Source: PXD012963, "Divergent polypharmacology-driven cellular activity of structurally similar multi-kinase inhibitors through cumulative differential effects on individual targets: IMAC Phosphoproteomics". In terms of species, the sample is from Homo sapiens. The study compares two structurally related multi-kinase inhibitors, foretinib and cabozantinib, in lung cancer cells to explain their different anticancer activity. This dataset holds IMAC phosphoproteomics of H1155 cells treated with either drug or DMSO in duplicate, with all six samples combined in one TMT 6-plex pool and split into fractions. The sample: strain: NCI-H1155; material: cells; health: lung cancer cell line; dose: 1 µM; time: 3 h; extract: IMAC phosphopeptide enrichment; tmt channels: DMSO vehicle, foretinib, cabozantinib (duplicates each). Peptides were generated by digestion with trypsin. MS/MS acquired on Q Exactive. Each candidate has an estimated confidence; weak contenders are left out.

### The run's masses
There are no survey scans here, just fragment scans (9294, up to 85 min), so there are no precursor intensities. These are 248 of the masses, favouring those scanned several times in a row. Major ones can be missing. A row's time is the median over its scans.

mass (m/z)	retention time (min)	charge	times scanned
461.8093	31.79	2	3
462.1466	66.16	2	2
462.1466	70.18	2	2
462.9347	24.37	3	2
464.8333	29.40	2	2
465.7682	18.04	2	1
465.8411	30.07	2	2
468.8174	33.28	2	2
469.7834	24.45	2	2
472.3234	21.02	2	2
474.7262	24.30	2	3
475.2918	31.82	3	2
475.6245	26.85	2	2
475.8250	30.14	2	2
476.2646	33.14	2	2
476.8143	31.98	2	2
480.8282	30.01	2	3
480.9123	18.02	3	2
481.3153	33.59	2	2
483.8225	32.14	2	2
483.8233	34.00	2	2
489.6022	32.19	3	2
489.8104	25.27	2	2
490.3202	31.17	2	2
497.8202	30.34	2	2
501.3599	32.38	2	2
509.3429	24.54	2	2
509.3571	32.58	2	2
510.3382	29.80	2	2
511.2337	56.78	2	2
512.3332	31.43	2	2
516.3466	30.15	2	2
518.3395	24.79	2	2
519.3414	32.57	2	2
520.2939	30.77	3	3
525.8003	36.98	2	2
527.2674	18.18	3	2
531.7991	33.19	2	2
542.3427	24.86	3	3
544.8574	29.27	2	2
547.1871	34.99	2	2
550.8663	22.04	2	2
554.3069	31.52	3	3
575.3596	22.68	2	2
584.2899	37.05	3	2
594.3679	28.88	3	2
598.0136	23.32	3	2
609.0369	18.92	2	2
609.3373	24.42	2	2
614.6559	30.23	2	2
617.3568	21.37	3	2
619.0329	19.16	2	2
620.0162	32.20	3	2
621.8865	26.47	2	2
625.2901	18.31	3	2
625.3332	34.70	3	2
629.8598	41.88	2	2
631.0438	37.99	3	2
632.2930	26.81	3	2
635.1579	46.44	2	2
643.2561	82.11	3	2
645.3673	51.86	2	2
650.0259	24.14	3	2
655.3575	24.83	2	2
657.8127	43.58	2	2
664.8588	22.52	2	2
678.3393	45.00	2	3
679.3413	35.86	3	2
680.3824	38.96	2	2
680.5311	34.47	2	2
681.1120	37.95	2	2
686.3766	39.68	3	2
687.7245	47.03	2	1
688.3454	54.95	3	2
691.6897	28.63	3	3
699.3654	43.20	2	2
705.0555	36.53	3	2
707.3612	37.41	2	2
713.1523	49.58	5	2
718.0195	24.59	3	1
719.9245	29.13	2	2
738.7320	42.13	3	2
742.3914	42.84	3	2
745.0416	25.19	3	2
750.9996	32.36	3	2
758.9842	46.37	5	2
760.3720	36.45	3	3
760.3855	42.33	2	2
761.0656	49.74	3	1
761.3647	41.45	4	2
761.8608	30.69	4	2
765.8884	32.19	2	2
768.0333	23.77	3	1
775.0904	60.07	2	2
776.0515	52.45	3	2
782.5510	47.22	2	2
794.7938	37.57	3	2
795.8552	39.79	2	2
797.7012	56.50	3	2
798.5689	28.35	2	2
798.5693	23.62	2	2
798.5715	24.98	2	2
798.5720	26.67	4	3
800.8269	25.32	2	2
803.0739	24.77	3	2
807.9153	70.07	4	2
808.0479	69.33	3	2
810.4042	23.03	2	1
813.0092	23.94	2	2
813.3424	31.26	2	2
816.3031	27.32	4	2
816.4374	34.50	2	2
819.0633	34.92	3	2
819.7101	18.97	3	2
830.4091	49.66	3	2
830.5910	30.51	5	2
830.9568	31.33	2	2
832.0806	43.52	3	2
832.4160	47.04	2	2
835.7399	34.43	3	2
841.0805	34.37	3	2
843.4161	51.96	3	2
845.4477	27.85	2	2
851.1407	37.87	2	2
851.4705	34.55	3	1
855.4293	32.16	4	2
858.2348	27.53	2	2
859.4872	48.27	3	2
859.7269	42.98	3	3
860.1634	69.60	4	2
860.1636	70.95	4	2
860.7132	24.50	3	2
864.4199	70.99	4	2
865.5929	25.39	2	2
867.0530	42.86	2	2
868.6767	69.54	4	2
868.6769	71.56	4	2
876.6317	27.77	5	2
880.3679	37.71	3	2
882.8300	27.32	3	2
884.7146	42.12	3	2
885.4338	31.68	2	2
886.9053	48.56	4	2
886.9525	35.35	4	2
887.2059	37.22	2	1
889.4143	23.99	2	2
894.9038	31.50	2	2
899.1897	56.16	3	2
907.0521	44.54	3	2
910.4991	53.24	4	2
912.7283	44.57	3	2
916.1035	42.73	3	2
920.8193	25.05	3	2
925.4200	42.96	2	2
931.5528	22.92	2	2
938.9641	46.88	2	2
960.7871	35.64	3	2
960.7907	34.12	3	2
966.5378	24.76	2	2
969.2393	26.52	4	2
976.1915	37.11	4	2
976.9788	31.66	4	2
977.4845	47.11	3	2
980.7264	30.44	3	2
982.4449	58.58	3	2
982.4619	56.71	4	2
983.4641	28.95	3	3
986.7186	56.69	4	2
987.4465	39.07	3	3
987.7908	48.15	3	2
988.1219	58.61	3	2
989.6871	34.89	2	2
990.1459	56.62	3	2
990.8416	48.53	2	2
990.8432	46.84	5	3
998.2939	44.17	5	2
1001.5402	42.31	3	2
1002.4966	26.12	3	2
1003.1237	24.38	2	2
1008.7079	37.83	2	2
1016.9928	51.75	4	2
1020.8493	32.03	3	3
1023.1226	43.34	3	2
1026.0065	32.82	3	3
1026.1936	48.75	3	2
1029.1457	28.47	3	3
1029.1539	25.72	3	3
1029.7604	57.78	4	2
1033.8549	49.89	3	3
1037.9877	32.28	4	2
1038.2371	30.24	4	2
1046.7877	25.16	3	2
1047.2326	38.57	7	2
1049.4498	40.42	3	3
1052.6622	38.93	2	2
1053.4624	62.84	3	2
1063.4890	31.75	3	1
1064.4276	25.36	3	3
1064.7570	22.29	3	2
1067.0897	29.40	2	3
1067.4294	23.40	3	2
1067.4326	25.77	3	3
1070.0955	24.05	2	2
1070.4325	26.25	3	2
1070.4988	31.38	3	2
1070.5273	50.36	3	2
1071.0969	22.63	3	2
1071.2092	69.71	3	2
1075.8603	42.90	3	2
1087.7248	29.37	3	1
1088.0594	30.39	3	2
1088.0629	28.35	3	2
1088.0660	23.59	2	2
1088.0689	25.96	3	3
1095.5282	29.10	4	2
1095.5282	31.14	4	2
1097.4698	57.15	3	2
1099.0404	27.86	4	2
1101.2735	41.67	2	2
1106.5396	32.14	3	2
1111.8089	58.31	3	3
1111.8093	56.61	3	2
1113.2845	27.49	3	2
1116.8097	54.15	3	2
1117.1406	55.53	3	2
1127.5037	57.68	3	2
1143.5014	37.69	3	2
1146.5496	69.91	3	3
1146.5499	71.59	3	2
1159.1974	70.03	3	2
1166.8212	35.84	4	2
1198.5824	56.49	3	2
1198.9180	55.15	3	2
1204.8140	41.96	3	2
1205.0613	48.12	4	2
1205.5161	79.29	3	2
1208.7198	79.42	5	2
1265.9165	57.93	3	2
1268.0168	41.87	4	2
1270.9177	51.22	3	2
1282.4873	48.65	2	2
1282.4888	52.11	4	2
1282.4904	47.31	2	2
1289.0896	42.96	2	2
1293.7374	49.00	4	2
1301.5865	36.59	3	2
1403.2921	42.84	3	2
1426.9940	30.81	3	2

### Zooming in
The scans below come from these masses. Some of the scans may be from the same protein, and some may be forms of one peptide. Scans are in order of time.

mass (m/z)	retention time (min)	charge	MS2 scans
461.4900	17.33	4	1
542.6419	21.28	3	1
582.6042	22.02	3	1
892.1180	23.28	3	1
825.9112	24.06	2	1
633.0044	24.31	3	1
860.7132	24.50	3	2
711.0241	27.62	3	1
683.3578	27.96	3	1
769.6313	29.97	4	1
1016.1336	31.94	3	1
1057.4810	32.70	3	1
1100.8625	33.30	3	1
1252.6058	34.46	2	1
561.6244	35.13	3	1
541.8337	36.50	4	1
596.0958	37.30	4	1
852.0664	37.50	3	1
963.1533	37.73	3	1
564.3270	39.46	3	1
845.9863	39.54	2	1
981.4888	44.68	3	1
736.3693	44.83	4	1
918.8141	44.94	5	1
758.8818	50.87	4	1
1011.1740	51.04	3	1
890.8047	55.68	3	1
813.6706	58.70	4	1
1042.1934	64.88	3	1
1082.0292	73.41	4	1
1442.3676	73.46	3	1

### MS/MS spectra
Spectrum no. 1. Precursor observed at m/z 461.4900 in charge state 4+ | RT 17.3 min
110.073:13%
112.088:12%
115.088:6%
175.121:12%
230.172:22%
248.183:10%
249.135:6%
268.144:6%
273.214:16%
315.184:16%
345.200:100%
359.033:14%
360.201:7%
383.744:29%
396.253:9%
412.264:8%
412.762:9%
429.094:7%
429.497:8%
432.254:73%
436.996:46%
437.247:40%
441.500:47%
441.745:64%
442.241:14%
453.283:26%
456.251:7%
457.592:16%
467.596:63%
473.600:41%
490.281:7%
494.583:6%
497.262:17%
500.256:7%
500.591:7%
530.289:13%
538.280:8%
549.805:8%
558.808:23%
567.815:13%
Putative IDs:
#1 (+229.16)-DQRPSS(+79.97)PIRHQGR - good
#2 (+229.16)-DQRPS(+79.97)SPIRHQGR - speculative
Positional isomers that this scan does not fully resolve.
What each peak is for the first candidate: 345.200: b1+; 432.254: y7++; 436.996: precursor-H3PO4++++; 437.247: precursor-H3PO4++++ iso1; 558.808: y10-H3PO4++; 230.172: cleaved tag; 497.262: y4+; 315.184: b3++; 110.073: imm. H; 112.088: imm. R-NH3; 175.121: y1+; 500.591: y12+++ iso1; 500.256: y12+++; 360.201: y3+; 249.135: y4++

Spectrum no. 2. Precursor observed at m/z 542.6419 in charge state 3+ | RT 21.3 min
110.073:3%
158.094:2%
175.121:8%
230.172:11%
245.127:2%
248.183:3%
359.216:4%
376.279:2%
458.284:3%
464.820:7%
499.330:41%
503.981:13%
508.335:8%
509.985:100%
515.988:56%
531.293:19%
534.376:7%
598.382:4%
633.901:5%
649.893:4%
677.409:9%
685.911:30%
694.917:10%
Putative IDs:
#1 (+229.16)-EVIK(+229.16)S(+79.97)PTASR - firm
What each peak is: 509.985: precursor-H3PO4+++; 499.330: b5-H3PO4++; 531.293: y5+; 230.172: cleaved tag; 175.121: y1+; 464.820: b4++; 633.901: b8-H3PO4++; 598.382: b7-H3PO4++; 359.216: b1+; 458.284: b2+; 158.094: y1-NH3+; 245.127: y2-NH3+

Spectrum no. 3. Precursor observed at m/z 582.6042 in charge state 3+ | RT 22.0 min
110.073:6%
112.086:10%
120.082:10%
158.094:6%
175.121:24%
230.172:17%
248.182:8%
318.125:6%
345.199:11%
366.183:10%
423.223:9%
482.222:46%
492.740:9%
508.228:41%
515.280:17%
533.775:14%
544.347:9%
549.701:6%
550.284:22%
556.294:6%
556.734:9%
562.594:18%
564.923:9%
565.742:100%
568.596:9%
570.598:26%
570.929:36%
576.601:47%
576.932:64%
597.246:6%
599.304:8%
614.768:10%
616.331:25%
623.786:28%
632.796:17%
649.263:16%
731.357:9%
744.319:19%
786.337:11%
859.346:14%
Putative IDs:
#1 (+229.16)-DRDDRDFDFC(+57.02)R - firm
What each peak is: 565.742: y8++; 576.932: precursor-NH3+++; 576.601: precursor-H2O+++; 482.222: y3+; 508.228: y7++; 623.786: b8-H2O++; 616.331: b3+; 175.121: y1+; 744.319: y5+; 230.172: cleaved tag; 632.796: b8++; 859.346: y6+; 345.199: b1+; 366.183: b4++; 120.082: imm. F; 112.086: imm. R-NH3; 556.734: y8-H2O++; 731.357: b4+; 492.740: b6-H2O++; 599.304: b3-NH3+; 158.094: y1-NH3+; 597.246: y4+; 318.125: y2-NH3+

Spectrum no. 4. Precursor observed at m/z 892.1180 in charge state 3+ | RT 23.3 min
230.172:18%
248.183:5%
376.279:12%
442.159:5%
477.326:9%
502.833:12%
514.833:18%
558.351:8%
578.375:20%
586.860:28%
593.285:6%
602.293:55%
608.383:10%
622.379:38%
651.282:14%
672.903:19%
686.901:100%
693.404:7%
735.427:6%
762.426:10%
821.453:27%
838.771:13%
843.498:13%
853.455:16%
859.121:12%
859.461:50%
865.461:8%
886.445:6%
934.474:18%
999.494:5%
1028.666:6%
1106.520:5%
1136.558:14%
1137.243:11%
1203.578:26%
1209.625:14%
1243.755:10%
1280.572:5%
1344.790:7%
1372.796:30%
Putative IDs:
#1 (+229.16)-AK(+229.16)AGLESGAEPGDGDS(+79.97)DTTK(+229.16) as its M+1 isotope - firm
What each peak is: 686.901: b10++; 602.293: y10-H3PO4++; 859.461: precursor-H3PO4+++ iso1; 622.379: b9++; 1372.796: b10+; 586.860: b8++; 821.453: b13++; 1203.578: y10-H3PO4+; 578.375: y3+; 230.172: cleaved tag; 514.833: b6++; 934.474: y7-H3PO4+; 651.282: y10++; 859.121: precursor-H3PO4+++; 376.279: y1+; 762.426: y5-H3PO4+; 1243.755: b9+; 477.326: y2+; 558.351: b7++; 693.404: y4+; 735.427: b11++; 1028.666: b6+; 1106.520: y9-H3PO4+; 999.494: b17-H3PO4++; 442.159: internal PGDGD

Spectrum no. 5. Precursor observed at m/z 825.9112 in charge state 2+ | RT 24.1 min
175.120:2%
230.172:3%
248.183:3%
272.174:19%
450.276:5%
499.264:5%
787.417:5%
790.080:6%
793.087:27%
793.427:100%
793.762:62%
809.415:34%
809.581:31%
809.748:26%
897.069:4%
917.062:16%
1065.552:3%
Putative IDs: unassigned

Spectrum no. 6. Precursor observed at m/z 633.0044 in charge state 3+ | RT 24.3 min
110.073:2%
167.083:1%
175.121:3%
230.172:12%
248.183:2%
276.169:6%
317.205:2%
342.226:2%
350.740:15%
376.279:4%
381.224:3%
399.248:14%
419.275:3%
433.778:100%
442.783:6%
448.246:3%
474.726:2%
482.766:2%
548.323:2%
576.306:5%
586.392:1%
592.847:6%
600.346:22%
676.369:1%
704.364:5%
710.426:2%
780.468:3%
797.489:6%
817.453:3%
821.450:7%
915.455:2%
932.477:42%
Putative IDs:
#1 (+229.16)-SMQQLDPS(+79.97)PARK(+229.16) as its M+1 isotope - good
What each peak is: 433.778: y6-H3PO4++; 932.477: b6+; 350.740: y4++; 230.172: cleaved tag; 576.306: b3+; 704.364: b4+; 376.279: y1+; 817.453: b5+; 448.246: b2+; 482.766: y6++; 915.455: b6-NH3+; 317.205: b1+; 342.226: y4-NH3++; 676.369: a4+; 586.392: y3-NH3+

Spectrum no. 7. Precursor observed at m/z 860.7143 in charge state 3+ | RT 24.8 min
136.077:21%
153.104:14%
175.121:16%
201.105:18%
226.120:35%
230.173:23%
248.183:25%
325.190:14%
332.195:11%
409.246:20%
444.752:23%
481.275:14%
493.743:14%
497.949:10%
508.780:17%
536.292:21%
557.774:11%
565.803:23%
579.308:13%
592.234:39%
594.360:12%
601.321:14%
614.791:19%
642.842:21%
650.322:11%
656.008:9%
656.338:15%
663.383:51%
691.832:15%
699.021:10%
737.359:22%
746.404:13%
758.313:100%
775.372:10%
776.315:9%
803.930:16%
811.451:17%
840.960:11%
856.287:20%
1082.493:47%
Putative IDs:
#1 (+229.16)-NHLS(+79.97)PQQGGATPQVPS(+79.97)PC(+57.02)C(+57.02)R - firm
What each peak is: 758.313: y6-H3PO4+; 663.383: b4-H3PO4+; 1082.493: y9-H3PO4+; 592.234: y4+; 226.120: internal PQ; 565.803: b9-H3PO4++; 444.752: b6-H3PO4++; 230.173: cleaved tag; 856.287: y6+; 614.791: b9++; 508.780: b7-H3PO4++; 175.121: y1+; 691.832: b11-H2O++; 493.743: b6++; 601.321: b10-H3PO4++; 481.275: b2+; 325.190: internal PQV; 594.360: b3+; 557.774: b7++; 332.195: b4-H3PO4++; 650.322: b10++

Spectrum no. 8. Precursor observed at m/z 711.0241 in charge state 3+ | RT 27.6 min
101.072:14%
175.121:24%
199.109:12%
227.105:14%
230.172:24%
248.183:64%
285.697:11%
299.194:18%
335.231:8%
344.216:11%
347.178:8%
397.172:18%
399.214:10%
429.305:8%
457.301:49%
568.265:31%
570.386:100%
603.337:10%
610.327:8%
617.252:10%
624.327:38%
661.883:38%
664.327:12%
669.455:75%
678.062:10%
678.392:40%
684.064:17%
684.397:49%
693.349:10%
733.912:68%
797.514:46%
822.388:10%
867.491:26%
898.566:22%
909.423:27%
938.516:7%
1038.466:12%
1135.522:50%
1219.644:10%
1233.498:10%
Putative IDs:
#1 (+229.16)-NILVQTPESES(+79.97)PQSHR - firm
What each peak is: 570.386: b3+; 669.455: b4+; 1135.522: y10-H3PO4+; 457.301: b2+; 797.514: b5+; 624.327: y5+; 568.265: y10-H3PO4++; 909.423: y8-H3PO4+; 230.172: cleaved tag; 175.121: y1+; 898.566: b6+; 101.072: imm. Q; 227.105: internal PE; 199.109: internal TP; 1038.466: y9-H3PO4+; 344.216: b1+; 822.388: y7-H3PO4+; 399.214: y3+; 693.349: y6-H3PO4+; 617.252: y10++; 1233.498: y10+; 429.305: a2+; 347.178: y6-H3PO4++

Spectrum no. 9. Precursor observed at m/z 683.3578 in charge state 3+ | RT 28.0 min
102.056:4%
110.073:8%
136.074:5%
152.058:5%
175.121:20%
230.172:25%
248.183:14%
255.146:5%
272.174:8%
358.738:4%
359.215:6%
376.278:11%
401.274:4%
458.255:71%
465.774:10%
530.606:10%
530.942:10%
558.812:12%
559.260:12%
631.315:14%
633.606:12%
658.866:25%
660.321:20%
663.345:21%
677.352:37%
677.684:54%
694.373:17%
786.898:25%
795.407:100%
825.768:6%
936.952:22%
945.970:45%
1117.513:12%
Putative IDs:
#1 (+229.16)-EWDRDADK(+229.16)DWPR as its M+1 isotope - good
What each peak is: 795.407: b9++; 458.255: y3+; 677.684: precursor-NH3+++ iso1; 677.352: precursor-NH3+++; 786.898: b9-NH3++; 230.172: cleaved tag; 660.321: b3+; 175.121: y1+; 694.373: y9++; 559.260: b7++; 1117.513: b7+; 558.812: y7++; 465.774: y5++; 272.174: y2+; 359.215: b1+; 255.146: y2-NH3+; 102.056: imm. E

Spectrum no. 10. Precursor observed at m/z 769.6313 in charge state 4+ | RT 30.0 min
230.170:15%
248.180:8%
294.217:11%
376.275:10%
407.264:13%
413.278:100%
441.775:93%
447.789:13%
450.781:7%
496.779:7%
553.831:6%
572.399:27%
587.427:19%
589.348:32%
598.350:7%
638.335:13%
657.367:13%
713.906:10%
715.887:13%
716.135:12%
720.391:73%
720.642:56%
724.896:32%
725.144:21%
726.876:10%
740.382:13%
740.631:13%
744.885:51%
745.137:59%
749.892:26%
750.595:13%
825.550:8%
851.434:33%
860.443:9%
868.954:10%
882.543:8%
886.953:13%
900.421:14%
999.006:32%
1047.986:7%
Putative IDs:
#1 (+229.16)-K(+229.16)PES(+79.97)PYGNLC(+57.02)DAPDS(+79.97)PRPVK(+229.16) as its M+1 isotope - firm
What each peak is: 413.278: y5++; 441.775: b4-H3PO4++; 745.137: precursor-H3PO4++++ iso1; 744.885: precursor-H3PO4++++; 851.434: b11-H3PO4++; 589.348: y9-H3PO4++; 999.006: y16-H3PO4++; 572.399: y3+; 587.427: b1+; 230.170: cleaved tag; 900.421: b11++; 638.335: y9++; 657.367: b8-H3PO4++; 886.953: b12-H3PO4++; 447.789: y6-H3PO4++; 407.264: b3++; 294.217: b1++; 868.954: y14-H3PO4++; 376.275: y1+; 726.876: y11-H3PO4++; 713.906: b9-H3PO4++; 825.550: y5+; 882.543: b4-H3PO4+; 496.779: y6++; 1047.986: y16++; 553.831: y8-H3PO4++

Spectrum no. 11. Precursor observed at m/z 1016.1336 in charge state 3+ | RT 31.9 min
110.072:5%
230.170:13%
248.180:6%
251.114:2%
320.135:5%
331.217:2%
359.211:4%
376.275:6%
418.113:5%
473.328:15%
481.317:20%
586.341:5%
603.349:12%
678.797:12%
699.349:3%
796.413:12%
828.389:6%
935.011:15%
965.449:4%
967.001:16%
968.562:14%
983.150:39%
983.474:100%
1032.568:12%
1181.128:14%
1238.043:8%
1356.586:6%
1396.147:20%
Putative IDs:
#1 (+229.16)-EGPGEEHFEDMAS(+79.97)DEDMK(+229.16)PK(+229.16) as its M+1 isotope - good
What each peak is: 481.317: y4++; 473.328: y2+; 230.170: cleaved tag; 796.413: y10-H3PO4++; 603.349: y6++; 678.797: b10++; 1238.043: b18-H3PO4++; 1356.586: b10+; 376.275: y1+; 828.389: b6+; 110.072: imm. H; 359.211: b1+; 965.449: b7+; 699.349: b5+; 331.217: a1+

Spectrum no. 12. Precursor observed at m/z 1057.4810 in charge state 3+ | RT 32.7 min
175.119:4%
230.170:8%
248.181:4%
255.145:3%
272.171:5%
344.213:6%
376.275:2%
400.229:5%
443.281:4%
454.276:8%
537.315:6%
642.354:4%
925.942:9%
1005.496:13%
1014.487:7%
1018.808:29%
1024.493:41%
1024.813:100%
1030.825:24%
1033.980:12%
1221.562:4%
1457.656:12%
Putative IDs:
#1 (+229.16)-NVES(+79.97)TNSNAYTQRSSTDFSELEQPR as its M+1 isotope - speculative
#2 (+229.16)-NVESTNSNAYTQRSS(+79.97)TDFSELEQPR as its M+1 isotope - speculative
#3 (+229.16)-NVESTNS(+79.97)NAYTQRSSTDFSELEQPR as its M+1 isotope - speculative
#4 (+229.16)-NVESTNSNAYTQRS(+79.97)STDFSELEQPR as its M+1 isotope - speculative
Positional isomers that this scan does not fully resolve.
What each peak is for the first candidate: 1024.493: precursor-H3PO4+++; 1005.496: y8+; 1033.980: b17-H3PO4++; 925.942: b15-H3PO4++; 230.170: cleaved tag; 344.213: b1+; 400.229: y3+; 272.171: y2+; 642.354: y5+; 1221.562: y10+; 175.119: y1+; 443.281: b2+; 255.145: y2-NH3+

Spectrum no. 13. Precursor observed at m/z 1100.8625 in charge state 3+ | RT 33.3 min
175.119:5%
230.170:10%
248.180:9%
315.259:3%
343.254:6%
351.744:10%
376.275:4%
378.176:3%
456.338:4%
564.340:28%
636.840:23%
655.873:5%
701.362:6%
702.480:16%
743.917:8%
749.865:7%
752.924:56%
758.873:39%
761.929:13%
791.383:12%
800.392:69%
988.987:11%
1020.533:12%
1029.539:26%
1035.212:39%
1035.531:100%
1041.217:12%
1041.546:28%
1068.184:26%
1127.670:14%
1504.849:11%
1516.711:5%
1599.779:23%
Putative IDs:
#1 (+229.16)-LLNSTNREDEDT(+79.97)PPNS(+79.97)PNVDLGK(+229.16)R as its M+1 isotope - good
What each peak is: 800.392: b12-H3PO4++; 752.924: y12-H3PO4++; 758.873: b11++; 564.340: y8++; 1599.779: b12-H3PO4+; 636.840: b9++; 702.480: y4+; 1127.670: y8+; 1504.849: y12-H3PO4+; 230.170: cleaved tag; 351.744: y4++; 749.865: b11-H2O++; 343.254: b1+; 701.362: b10++; 175.119: y1+; 655.873: y10-H3PO4++; 456.338: b2+; 315.259: a1+

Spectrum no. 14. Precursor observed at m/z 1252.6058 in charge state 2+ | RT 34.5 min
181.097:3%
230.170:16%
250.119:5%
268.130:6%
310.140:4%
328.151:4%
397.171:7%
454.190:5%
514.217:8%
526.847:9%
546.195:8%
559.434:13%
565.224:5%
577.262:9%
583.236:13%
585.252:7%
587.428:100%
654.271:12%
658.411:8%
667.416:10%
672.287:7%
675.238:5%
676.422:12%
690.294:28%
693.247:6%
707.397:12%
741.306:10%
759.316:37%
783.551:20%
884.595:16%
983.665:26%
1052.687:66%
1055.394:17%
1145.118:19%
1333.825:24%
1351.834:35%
Putative IDs:
#1 (+229.16)-K(+229.16)PVTVS(+79.97)PTTPTS(+79.97)PTEGEAS - good
What each peak is: 587.428: b1+; 1052.687: b6-H3PO4+; 759.316: y8-H3PO4+; 1351.834: b9-H3PO4+; 690.294: y7+; 983.665: b5+; 783.551: b3+; 1055.394: y10+; 884.595: b4+; 230.170: cleaved tag; 559.434: a1+; 676.422: b9-H3PO4++; 514.217: internal PTEGE; 672.287: y7-H2O+; 585.252: internal PTEGEA; 693.247: internal PTS(+79.97)PTE; 310.140: internal PTE-H2O; 328.151: internal PTE

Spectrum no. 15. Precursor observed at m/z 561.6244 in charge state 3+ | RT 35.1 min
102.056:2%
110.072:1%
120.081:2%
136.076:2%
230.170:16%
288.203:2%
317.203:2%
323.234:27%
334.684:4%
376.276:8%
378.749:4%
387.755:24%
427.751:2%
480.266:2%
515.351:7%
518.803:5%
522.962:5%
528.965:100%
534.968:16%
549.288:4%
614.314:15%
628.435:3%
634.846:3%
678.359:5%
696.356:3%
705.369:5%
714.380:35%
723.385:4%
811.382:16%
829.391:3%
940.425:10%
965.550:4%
Putative IDs:
#1 (+229.16)-SYS(+79.97)FDEIRK(+229.16) - firm
What each peak is: 528.965: precursor-H3PO4+++; 323.234: y3++; 387.755: y4++; 811.382: b5-H3PO4+; 230.170: cleaved tag; 940.425: b6-H3PO4+; 376.276: y1+; 515.351: y2-NH3+; 518.803: y6++; 549.288: b3-H3PO4+; 378.749: y4-H2O++; 634.846: y8-H3PO4++; 696.356: b4-H3PO4+; 628.435: y3-NH3+; 136.076: imm. Y; 317.203: b1+; 102.056: imm. E; 120.081: imm. F; 480.266: b2+

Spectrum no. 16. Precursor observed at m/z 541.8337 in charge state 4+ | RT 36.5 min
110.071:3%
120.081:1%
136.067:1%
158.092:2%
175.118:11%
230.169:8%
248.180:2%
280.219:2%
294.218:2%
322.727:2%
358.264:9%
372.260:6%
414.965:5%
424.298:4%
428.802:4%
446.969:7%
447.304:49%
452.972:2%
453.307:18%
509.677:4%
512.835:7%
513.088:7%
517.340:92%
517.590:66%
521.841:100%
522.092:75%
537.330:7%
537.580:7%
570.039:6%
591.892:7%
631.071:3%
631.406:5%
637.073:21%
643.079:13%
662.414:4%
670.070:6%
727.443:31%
Putative IDs:
#1 (+229.16)-K(+229.16)GVLGK(+229.16)S(+79.97)PLSALAR - firm
What each peak is: 517.340: precursor-H3PO4++++; 517.590: precursor-H3PO4++++ iso1; 727.443: y7+; 175.118: y1+; 230.169: cleaved tag; 537.330: precursor-H2O++++; 537.580: precursor-NH3++++; 372.260: b3++; 662.414: y11-H3PO4++; 424.298: b6+++; 428.802: b4++; 322.727: b2++; 158.092: y1-NH3+; 294.218: b1++

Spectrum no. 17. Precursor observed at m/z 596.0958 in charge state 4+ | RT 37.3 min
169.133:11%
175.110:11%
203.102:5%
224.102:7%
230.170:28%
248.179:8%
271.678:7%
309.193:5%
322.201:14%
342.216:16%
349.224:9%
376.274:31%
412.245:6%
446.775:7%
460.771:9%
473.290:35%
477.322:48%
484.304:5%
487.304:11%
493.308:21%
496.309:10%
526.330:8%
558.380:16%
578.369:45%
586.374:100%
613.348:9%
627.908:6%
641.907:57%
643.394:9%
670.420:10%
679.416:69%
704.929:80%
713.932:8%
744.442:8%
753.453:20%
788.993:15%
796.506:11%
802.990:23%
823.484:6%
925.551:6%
Putative IDs:
#1 (+229.16)-VGSLPLEK(+229.16)GS(+79.97)PVTTTK(+229.16) - firm
What each peak is: 586.374: b4+; 704.929: b10-H3PO4++; 679.416: y4+; 641.907: b8++; 477.322: y2+; 578.369: y3+; 473.290: b3+; 376.274: y1+; 230.170: cleaved tag; 802.990: b12-H3PO4++; 753.453: b11-H3PO4++; 558.380: a4+; 796.506: b6+; 487.304: internal EK(+229.16); 670.420: b9++; 744.442: y10-H3PO4++; 925.551: b7+; 203.102: internal TT

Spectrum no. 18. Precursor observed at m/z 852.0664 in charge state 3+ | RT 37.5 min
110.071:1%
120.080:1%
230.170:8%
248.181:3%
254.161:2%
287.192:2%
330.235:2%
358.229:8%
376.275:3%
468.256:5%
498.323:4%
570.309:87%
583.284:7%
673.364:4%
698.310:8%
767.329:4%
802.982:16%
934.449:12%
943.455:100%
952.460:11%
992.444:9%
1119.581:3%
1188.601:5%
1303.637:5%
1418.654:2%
Putative IDs:
#1 (+229.16)-GAPDPRVDDDS(+79.97)LGEFPVTNSR as its M+1 isotope - good
What each peak is: 943.455: y17-H3PO4++; 570.309: b4+; 992.444: y17++; 698.310: internal PRVDDD; 358.229: b2+; 230.170: cleaved tag; 583.284: internal PRVDD; 1303.637: y12-H3PO4+; 468.256: internal DPRV; 1188.601: y11-H3PO4+; 673.364: y6+; 1119.581: y10+; 330.235: a2+; 1418.654: y13-H3PO4+; 254.161: internal PR; 287.192: b1+; 120.080: imm. F

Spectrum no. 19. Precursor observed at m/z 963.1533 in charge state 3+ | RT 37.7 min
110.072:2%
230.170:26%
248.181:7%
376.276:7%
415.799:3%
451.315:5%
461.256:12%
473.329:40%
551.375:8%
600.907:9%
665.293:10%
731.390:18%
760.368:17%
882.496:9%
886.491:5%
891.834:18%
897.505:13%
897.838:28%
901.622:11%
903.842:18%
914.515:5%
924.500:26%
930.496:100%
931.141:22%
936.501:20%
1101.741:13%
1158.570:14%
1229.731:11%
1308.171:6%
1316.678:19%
Putative IDs:
#1 (+229.16)-SGSPSDNS(+79.97)GAEEMEVSLAK(+229.16)PK(+229.16) - good
What each peak is: 930.496: precursor-H3PO4+++; 473.329: y2+; 230.170: cleaved tag; 760.368: b6+; 1101.741: y6+; 461.256: b3+; 901.622: y4+; 600.907: y7++; 551.375: y6++; 376.276: y1+; 451.315: y4++; 415.799: y3++

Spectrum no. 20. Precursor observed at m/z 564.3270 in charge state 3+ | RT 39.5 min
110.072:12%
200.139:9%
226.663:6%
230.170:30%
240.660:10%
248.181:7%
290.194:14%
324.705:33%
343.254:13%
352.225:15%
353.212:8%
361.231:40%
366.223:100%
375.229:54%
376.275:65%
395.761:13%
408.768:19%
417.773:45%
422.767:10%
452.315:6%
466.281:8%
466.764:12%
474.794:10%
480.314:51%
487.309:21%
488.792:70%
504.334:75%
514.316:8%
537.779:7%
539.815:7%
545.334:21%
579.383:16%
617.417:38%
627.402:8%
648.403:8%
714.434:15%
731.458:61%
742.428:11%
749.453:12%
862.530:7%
Putative IDs:
#1 (+229.16)-LHVS(+79.97)TINLQK(+229.16) - firm
What each peak is: 504.334: y2+; 488.792: b7-H3PO4++; 376.275: y1+; 731.458: y4+; 375.229: b5-H3PO4++; 480.314: b2+; 617.417: y3+; 324.705: b4-H3PO4++; 230.170: cleaved tag; 487.309: y2-NH3+; 545.334: b8-H3PO4++; 579.383: b3+; 714.434: y4-NH3+; 290.194: b3++; 343.254: b1+; 110.072: imm. H; 749.453: b5-H3PO4+; 240.660: b2++; 648.403: b4-H3PO4+; 862.530: b6-H3PO4+; 537.779: b7++; 452.315: a2+

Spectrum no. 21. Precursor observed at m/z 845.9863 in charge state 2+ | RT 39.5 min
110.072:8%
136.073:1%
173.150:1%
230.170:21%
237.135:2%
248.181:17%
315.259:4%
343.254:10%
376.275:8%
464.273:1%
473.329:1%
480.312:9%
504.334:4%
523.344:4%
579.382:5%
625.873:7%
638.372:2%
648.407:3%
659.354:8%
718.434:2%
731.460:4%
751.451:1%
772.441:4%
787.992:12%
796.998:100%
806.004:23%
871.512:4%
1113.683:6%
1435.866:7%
The same neutral mass as scan 20, at another charge and at about the same time. Recurring here: that scan's b1+, b2+, b3+, y1+, y2+ and y4+.
Putative IDs:
#1 (+229.16)-LHVS(+79.97)TINLQK(+229.16) - fair
#2 (+229.16)-LHVST(+79.97)INLQK(+229.16) - speculative
Positional isomers that this scan does not fully resolve.
What each peak is for the first candidate: 796.998: precursor-H3PO4++; 230.170: cleaved tag; 343.254: b1+; 480.312: b2+; 110.072: imm. H; 376.275: y1+; 625.873: y9-H3PO4++; 1113.683: y8-H3PO4+; 579.382: b3+; 731.460: y4+; 315.259: a1+; 504.334: y2+; 648.407: b4-H3PO4+; 237.135: internal HV

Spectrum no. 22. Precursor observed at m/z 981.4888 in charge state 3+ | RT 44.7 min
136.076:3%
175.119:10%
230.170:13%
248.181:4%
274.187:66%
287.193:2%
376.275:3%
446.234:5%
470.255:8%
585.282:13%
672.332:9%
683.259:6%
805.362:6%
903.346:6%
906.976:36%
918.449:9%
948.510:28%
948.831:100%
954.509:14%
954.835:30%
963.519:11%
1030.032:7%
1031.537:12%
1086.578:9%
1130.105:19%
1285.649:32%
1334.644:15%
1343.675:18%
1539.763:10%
Putative IDs:
#1 (+229.16)-GNS(+79.97)DGYIIPINK(+229.16)EGC(+57.02)IPEGDVR as its M+1 isotope - firm
What each peak is: 274.187: y2+; 906.976: y14++; 1285.649: b20-H3PO4++; 1130.105: y18++; 1334.644: b20++; 954.509: y15-H2O++; 585.282: b4-H3PO4+; 230.170: cleaved tag; 1031.537: b8-H3PO4+; 963.519: y15++; 175.119: y1+; 672.332: y6+; 1086.578: b16-H3PO4++; 918.449: b7-H3PO4+; 470.255: b3-H3PO4+; 1030.032: b15-H3PO4++; 683.259: b4+; 903.346: b6+; 805.362: b6-H3PO4+; 446.234: y4+; 136.076: imm. Y; 287.193: b1+

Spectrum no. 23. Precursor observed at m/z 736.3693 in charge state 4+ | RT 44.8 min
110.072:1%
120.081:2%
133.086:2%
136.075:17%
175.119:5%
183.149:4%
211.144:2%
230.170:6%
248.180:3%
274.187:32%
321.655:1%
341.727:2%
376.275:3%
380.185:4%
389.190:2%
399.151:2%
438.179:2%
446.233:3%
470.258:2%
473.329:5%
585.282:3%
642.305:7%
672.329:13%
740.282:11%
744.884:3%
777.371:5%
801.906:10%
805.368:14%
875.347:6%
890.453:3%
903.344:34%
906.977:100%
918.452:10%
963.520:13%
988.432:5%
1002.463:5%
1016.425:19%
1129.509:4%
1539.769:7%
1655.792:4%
Putative IDs:
#1 (+229.16)-GNS(+79.97)DGYIIPINK(+229.16)EGC(+57.02)IPEGDVR as its M+1 isotope - firm
What each peak is: 906.977: y14++; 903.344: b6+; 274.187: y2+; 1016.425: b7+; 136.075: imm. Y; 805.368: b6-H3PO4+; 963.520: y15++; 672.329: y6+; 740.282: b5+; 918.452: b7-H3PO4+; 801.906: y12++; 642.305: b5-H3PO4+; 230.170: cleaved tag; 875.347: a6+; 175.119: y1+; 1002.463: y9+; 988.432: a7+; 1129.509: b8+; 183.149: internal IP-CO; 446.233: y4+; 585.282: b4-H3PO4+; 744.884: y11++; 470.258: b3-H3PO4+; 399.151: internal PEGD; 211.144: internal IP

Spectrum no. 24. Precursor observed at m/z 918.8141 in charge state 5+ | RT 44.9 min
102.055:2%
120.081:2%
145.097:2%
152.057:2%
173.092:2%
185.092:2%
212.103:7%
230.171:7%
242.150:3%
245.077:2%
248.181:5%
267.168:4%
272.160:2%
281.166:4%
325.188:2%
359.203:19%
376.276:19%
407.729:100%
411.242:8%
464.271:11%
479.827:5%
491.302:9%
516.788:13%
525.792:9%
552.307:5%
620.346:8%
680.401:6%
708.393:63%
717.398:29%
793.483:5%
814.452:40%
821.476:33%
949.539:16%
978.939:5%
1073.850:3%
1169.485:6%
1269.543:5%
Putative IDs:
#1 (+229.16)-FSPFLQTAEDNTQDEVAGAPADHHGPSDEEQGS(+79.97)PPEDK(+229.16) as its M+2 isotope - speculative
#2 (+229.16)-FSPFLQTAEDN(+0.98)TQDEVAGAPADHHGPS(+79.97)DEEQGSPPEDK(+229.16) as its M+1 isotope - speculative
#3 (+229.16)-FSPFLQTAEDNTQDEVAGAPADHHGPS(+79.97)DEEQGSPPEDK(+229.16) as its M+2 isotope - speculative
#4 (+229.16)-FSPFLQT(+79.97)AEDNTQDEVAGAPADHHGPSDEEQGSPPEDK(+229.16) as its M+2 isotope - speculative
What each peak is for the first candidate: 407.729: y5++; 708.393: b4+; 814.452: y5+; 821.476: b5+; 717.398: y4+; 359.203: y4++; 376.276: y1+; 949.539: b6+; 464.271: b2+; 491.302: y2+; 620.346: y3+; 230.171: cleaved tag; 1169.485: y19++; 680.401: a4+; 793.483: a5+; 242.150: internal LQ; 173.092: internal TA; 145.097: internal TA-CO; 245.077: internal ED; 120.081: imm. F; 102.055: imm. E; 185.092: internal SP

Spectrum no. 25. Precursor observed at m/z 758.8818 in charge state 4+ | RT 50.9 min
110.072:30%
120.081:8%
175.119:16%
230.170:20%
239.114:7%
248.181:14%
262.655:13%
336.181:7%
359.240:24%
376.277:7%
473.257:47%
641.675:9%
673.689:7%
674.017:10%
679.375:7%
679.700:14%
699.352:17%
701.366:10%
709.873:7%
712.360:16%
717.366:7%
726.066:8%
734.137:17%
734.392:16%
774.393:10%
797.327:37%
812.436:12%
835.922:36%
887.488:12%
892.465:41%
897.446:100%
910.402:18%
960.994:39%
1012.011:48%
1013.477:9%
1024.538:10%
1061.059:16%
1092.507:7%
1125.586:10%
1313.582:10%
Putative IDs:
#1 (+229.16)-SSS(+79.97)PELVTHLK(+229.16)WDDPYYDIAR as its M+2 isotope - fair
#2 (+229.16)-SS(+79.97)SPELVTHLK(+229.16)WDDPYYDIAR as its M+2 isotope - speculative
#3 (+229.16)-S(+79.97)SSPELVTHLK(+229.16)WDDPYYDIAR as its M+2 isotope - speculative
Positional isomers that this scan does not fully resolve.
What each peak is for the first candidate: 897.446: y7+; 473.257: b3-H3PO4+; 892.465: y12++; 960.994: y13++; 797.327: b5+; 835.922: y11++; 110.072: imm. H; 359.240: y3+; 230.170: cleaved tag; 699.352: b5-H3PO4+; 175.119: y1+; 1061.059: y15++; 812.436: b6-H3PO4+; 1313.582: y10+; 239.114: internal TH; 673.689: b13+++

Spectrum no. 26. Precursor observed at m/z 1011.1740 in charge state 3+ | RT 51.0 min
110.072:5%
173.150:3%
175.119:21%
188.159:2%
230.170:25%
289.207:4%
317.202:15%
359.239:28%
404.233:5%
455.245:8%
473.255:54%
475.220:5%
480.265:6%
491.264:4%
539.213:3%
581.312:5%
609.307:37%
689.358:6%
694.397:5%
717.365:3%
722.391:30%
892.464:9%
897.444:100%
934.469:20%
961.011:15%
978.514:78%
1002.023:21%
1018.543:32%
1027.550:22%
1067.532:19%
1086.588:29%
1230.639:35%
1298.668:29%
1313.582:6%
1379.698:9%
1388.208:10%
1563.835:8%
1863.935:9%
Putative IDs:
#1 (+229.16)-SSS(+79.97)PELVTHLK(+229.16)WDDPYYDIAR as its M+1 isotope - tentative
#2 (+229.16)-SSSPELVT(+79.97)HLK(+229.16)WDDPYYDIAR as its M+1 isotope - speculative
Positional isomers that this scan does not fully resolve.
What each peak is for the first candidate: 897.444: y7+; 473.255: b3-H3PO4+; 1230.639: y18++; 1018.543: b14-H3PO4++; 359.239: y3+; 230.170: cleaved tag; 175.119: y1+; 1067.532: b14++; 317.202: b1+; 1379.698: b20-H3PO4++; 892.464: y12++; 1313.582: y10+; 110.072: imm. H; 404.233: b2+; 289.207: a1+; 539.213: internal DPYY

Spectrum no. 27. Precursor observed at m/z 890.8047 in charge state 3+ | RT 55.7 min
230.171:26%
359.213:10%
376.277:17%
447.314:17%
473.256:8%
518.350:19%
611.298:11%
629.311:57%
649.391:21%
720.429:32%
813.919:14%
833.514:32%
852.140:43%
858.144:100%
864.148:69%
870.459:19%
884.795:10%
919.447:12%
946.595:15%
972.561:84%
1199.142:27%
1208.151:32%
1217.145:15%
Putative IDs:
#1 (+229.16)-ENSS(+79.97)PENK(+229.16)NWLLAMAAK(+229.16) - good
#2 (+229.16)-ENS(+79.97)SPENK(+229.16)NWLLAMAAK(+229.16) - speculative
Positional isomers that this scan does not fully resolve.
What each peak is for the first candidate: 858.144: precursor-H3PO4+++; 972.561: y13++; 629.311: b4-H3PO4+; 720.429: y5+; 833.514: y6+; 230.171: cleaved tag; 649.391: y4+; 518.350: y3+; 870.459: b11-H3PO4++; 376.277: y1+; 447.314: y2+; 946.595: y7+; 813.919: b10-H3PO4++; 919.447: b11++; 884.795: precursor-H2O+++; 359.213: b1+; 473.256: b2+

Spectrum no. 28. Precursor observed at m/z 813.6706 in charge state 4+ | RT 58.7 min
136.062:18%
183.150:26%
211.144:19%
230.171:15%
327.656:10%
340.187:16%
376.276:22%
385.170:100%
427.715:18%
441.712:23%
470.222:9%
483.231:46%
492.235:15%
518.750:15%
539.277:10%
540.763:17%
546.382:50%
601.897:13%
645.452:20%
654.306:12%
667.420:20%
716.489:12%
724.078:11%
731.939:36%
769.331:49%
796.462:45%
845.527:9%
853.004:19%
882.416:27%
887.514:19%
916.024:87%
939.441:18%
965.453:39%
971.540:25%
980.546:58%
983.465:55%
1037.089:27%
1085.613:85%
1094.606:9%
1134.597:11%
Putative IDs:
#1 (+229.16)-GHDDDLTPLEGS(+79.97)LEEMK(+229.16)EAVGLK(+229.16) as its M+1 isotope - firm
What each peak is: 385.170: b5++; 916.024: y13-H3PO4++; 1085.613: y16-H3PO4++; 980.546: y14-H3PO4++; 983.465: b7+; 546.382: y3+; 769.331: b5+; 483.231: b7-H2O++; 796.462: y10++; 965.453: b7-H2O+; 731.939: y9++; 882.416: b6+; 1037.089: y15-H3PO4++; 183.150: internal PL-CO; 441.712: b6++; 376.276: y1+; 645.452: y4+; 667.420: y8++; 211.144: internal PL; 853.004: y11++; 887.514: y12-H3PO4++; 540.763: b8++; 340.187: internal PLE; 230.171: cleaved tag; 492.235: b7++; 601.897: y7++; 716.489: y5+; 654.306: b4+; 1134.597: y16++; 539.277: b3+; 327.656: b4++; 845.527: y6+

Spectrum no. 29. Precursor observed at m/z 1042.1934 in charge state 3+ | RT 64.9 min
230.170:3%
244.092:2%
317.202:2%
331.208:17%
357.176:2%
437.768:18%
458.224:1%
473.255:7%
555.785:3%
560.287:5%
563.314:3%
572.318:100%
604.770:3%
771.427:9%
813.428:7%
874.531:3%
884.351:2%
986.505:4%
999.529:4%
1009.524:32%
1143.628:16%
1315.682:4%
Putative IDs:
#1 (+229.16)-SSSS(+79.97)PELQTLQDILGDPGDK(+229.16)ADVGR as its M+1 isotope - speculative
#2 (+229.16)-SSS(+79.97)SPELQTLQDILGDPGDK(+229.16)ADVGR as its M+1 isotope - speculative
#3 (+229.16)-SS(+79.97)SSPELQTLQDILGDPGDK(+229.16)ADVGR as its M+1 isotope - speculative
Positional isomers that this scan does not fully resolve.
What each peak is for the first candidate: 572.318: y9++; 437.768: y6++; 331.208: y3+; 1143.628: y9+; 771.427: y13++; 813.428: internal PGDK(+229.16)AD; 473.255: b3-H2O+; 560.287: b4-H3PO4+; 1315.682: y11+; 563.314: y9-H2O++; 230.170: cleaved tag; 874.531: y6+; 884.351: b6+; 244.092: internal QD; 317.202: b1+; 357.176: internal LQD; 458.224: internal TLQD

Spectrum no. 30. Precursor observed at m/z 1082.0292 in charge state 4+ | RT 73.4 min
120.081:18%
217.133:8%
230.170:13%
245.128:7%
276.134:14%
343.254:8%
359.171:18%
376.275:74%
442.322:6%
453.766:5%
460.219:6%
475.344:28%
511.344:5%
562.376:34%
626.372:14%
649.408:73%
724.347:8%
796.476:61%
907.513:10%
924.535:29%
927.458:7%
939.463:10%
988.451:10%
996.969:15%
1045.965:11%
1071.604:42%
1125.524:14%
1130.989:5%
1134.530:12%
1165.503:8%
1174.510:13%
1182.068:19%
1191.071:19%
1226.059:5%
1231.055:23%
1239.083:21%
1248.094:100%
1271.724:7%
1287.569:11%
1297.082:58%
Putative IDs:
#1 (+229.16)-IVS(+79.97)DGEDEDDSFK(+229.16)DTSSINPFNTSLFQFSSVK(+229.16) as its M+2 isotope - good
What each peak is: 1248.094: b19-H3PO4++; 376.275: y1+; 649.408: y4+; 796.476: y5+; 1297.082: b19++; 1071.604: y7+; 562.376: y3+; 924.535: y6+; 475.344: y2+; 1231.055: b18-H2O++; 1191.071: b18-H3PO4++; 120.081: imm. F; 359.171: internal NPF; 996.969: b14-H3PO4++; 276.134: internal FQ; 626.372: b4-H3PO4+; 230.170: cleaved tag; 1174.510: b17-H2O++; 1134.530: b17-H3PO4++; 1045.965: b14++; 988.451: b13++; 907.513: y6-NH3+; 939.463: b13-H3PO4++; 343.254: b1+; 217.133: internal PF-CO; 724.347: b4+; 245.128: internal PF; 927.458: b7-H3PO4+; 1271.724: y9+; 442.322: b2+; 460.219: internal PFNT; 511.344: b3-H3PO4+; 1130.989: b16-H2O++; 453.766: y6-H2O++

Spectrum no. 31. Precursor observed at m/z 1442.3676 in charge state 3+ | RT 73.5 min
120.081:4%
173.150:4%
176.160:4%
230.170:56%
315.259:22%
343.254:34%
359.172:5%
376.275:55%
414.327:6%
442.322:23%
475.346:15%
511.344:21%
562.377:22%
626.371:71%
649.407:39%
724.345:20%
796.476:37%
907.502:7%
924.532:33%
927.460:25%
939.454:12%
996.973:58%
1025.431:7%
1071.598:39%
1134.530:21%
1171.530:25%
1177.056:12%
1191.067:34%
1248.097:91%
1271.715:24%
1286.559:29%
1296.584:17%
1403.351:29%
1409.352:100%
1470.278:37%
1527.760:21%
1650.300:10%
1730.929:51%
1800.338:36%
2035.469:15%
Putative IDs:
#1 (+229.16)-IVS(+79.97)DGEDEDDSFK(+229.16)DTSSINPFNTSLFQFSSVK(+229.16) as its M+2 isotope - firm
What each peak is: 1248.097: b19-H3PO4++; 626.371: b4-H3PO4+; 996.973: b14-H3PO4++; 230.170: cleaved tag; 376.275: y1+; 1730.929: y13+; 1071.598: y7+; 649.407: y4+; 1470.278: y22++; 796.476: y5+; 343.254: b1+; 1191.067: b18-H3PO4++; 924.532: y6+; 1286.559: b10-H3PO4+; 927.460: b7-H3PO4+; 1171.530: b9-H3PO4+; 1271.715: y9+; 442.322: b2+; 562.377: y3+; 315.259: a1+; 1134.530: b17-H3PO4++; 511.344: b3-H3PO4+; 724.345: b4+; 475.346: y2+; 939.454: b13-H3PO4++; 1025.431: b7+; 907.502: y6-NH3+; 414.327: a2+; 359.172: internal NPF; 120.081: imm. F

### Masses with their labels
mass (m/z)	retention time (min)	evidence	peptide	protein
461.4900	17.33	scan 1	(+229.16)-DQRPSS(+79.97)PIRHQGR (site uncertain)	ZC3H13
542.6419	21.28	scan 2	(+229.16)-EVIK(+229.16)S(+79.97)PTASR	SASH1
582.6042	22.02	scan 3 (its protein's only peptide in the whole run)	(+229.16)-DRDDRDFDFC(+57.02)R	SCAF8 (rests on one peptide)
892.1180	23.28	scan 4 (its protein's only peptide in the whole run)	(+229.16)-AK(+229.16)AGLESGAEPGDGDS(+79.97)DTTK(+229.16) as its M+1 isotope	DKC1 (rests on one peptide)
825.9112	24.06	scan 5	unassigned	-
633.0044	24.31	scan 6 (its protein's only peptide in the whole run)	(+229.16)-SMQQLDPS(+79.97)PARK(+229.16) as its M+1 isotope	DSN1 (rests on one peptide)
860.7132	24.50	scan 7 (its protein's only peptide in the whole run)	(+229.16)-NHLS(+79.97)PQQGGATPQVPS(+79.97)PC(+57.02)C(+57.02)R	SENP3 (rests on one peptide)
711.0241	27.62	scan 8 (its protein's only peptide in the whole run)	(+229.16)-NILVQTPESES(+79.97)PQSHR	TRIM9 (rests on one peptide)
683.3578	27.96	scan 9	(+229.16)-EWDRDADK(+229.16)DWPR as its M+1 isotope	ZC3H13
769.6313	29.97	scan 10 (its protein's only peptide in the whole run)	(+229.16)-K(+229.16)PES(+79.97)PYGNLC(+57.02)DAPDS(+79.97)PRPVK(+229.16) as its M+1 isotope	AKAP11 (rests on one peptide)
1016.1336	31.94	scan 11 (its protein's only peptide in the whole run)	(+229.16)-EGPGEEHFEDMAS(+79.97)DEDMK(+229.16)PK(+229.16) as its M+1 isotope	ARID3A (rests on one peptide)
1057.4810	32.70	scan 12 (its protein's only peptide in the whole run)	(+229.16)-NVES(+79.97)TNSNAYTQRSSTDFSELEQPR as its M+1 isotope (only a guess)	LUZP1, if the peptide is right (rests on one peptide)
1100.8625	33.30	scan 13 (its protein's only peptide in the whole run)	(+229.16)-LLNSTNREDEDT(+79.97)PPNS(+79.97)PNVDLGK(+229.16)R as its M+1 isotope	FGD1 (rests on one peptide)
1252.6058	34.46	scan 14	(+229.16)-K(+229.16)PVTVS(+79.97)PTTPTS(+79.97)PTEGEAS	DYNC1LI1
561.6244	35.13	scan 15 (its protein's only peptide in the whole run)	(+229.16)-SYS(+79.97)FDEIRK(+229.16)	NAMPT (rests on one peptide)
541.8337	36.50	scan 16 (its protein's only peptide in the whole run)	(+229.16)-K(+229.16)GVLGK(+229.16)S(+79.97)PLSALAR	MYBBP1A (rests on one peptide)
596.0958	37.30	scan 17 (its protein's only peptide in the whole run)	(+229.16)-VGSLPLEK(+229.16)GS(+79.97)PVTTTK(+229.16)	GPRIN1 (rests on one peptide)
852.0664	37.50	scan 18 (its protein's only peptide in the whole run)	(+229.16)-GAPDPRVDDDS(+79.97)LGEFPVTNSR as its M+1 isotope	DPF2 (rests on one peptide)
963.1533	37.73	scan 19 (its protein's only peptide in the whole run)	(+229.16)-SGSPSDNS(+79.97)GAEEMEVSLAK(+229.16)PK(+229.16)	AKT1 (rests on one peptide)
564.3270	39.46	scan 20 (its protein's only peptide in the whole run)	(+229.16)-LHVS(+79.97)TINLQK(+229.16)	MTOR (rests on one peptide)
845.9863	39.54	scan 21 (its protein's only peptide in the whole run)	(+229.16)-LHVS(+79.97)TINLQK(+229.16) (site uncertain)	MTOR (rests on one peptide)
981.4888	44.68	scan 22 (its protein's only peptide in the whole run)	(+229.16)-GNS(+79.97)DGYIIPINK(+229.16)EGC(+57.02)IPEGDVR as its M+1 isotope	ADGRL2 (rests on one peptide)
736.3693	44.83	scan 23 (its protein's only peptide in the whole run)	(+229.16)-GNS(+79.97)DGYIIPINK(+229.16)EGC(+57.02)IPEGDVR as its M+1 isotope	ADGRL2 (rests on one peptide)
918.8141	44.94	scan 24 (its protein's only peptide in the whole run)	(+229.16)-FSPFLQTAEDNTQDEVAGAPADHHGPSDEEQGS(+79.97)PPEDK(+229.16) as its M+2 isotope (only a guess)	RREB1, if the peptide is right (rests on one peptide)
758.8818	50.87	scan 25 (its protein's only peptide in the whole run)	(+229.16)-SSS(+79.97)PELVTHLK(+229.16)WDDPYYDIAR as its M+2 isotope (site uncertain)	ARHGAP1 (rests on one peptide)
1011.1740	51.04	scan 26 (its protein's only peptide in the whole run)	(+229.16)-SSS(+79.97)PELVTHLK(+229.16)WDDPYYDIAR as its M+1 isotope (site uncertain)	ARHGAP1 (rests on one peptide)
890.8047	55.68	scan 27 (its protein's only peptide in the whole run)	(+229.16)-ENSS(+79.97)PENK(+229.16)NWLLAMAAK(+229.16) (site uncertain)	DTL (rests on one peptide)
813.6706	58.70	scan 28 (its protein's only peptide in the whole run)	(+229.16)-GHDDDLTPLEGS(+79.97)LEEMK(+229.16)EAVGLK(+229.16) as its M+1 isotope	MCPH1 (rests on one peptide)
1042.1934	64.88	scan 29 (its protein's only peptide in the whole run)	(+229.16)-SSSS(+79.97)PELQTLQDILGDPGDK(+229.16)ADVGR as its M+1 isotope (site uncertain)	TSC2 (rests on one peptide)
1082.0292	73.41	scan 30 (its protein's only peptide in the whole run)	(+229.16)-IVS(+79.97)DGEDEDDSFK(+229.16)DTSSINPFNTSLFQFSSVK(+229.16) as its M+2 isotope	ERCC6L (rests on one peptide)
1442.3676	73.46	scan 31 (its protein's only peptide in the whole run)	(+229.16)-IVS(+79.97)DGEDEDDSFK(+229.16)DTSSINPFNTSLFQFSSVK(+229.16) as its M+2 isotope	ERCC6L (rests on one peptide)

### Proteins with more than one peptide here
- Scans 1 and 9: 2 peptides of Zinc finger CCCH domain-containing protein 13 (ZC3H13, Q5T200). These scans cover residues 638-650 and 1322-1333 of its 1668 residues.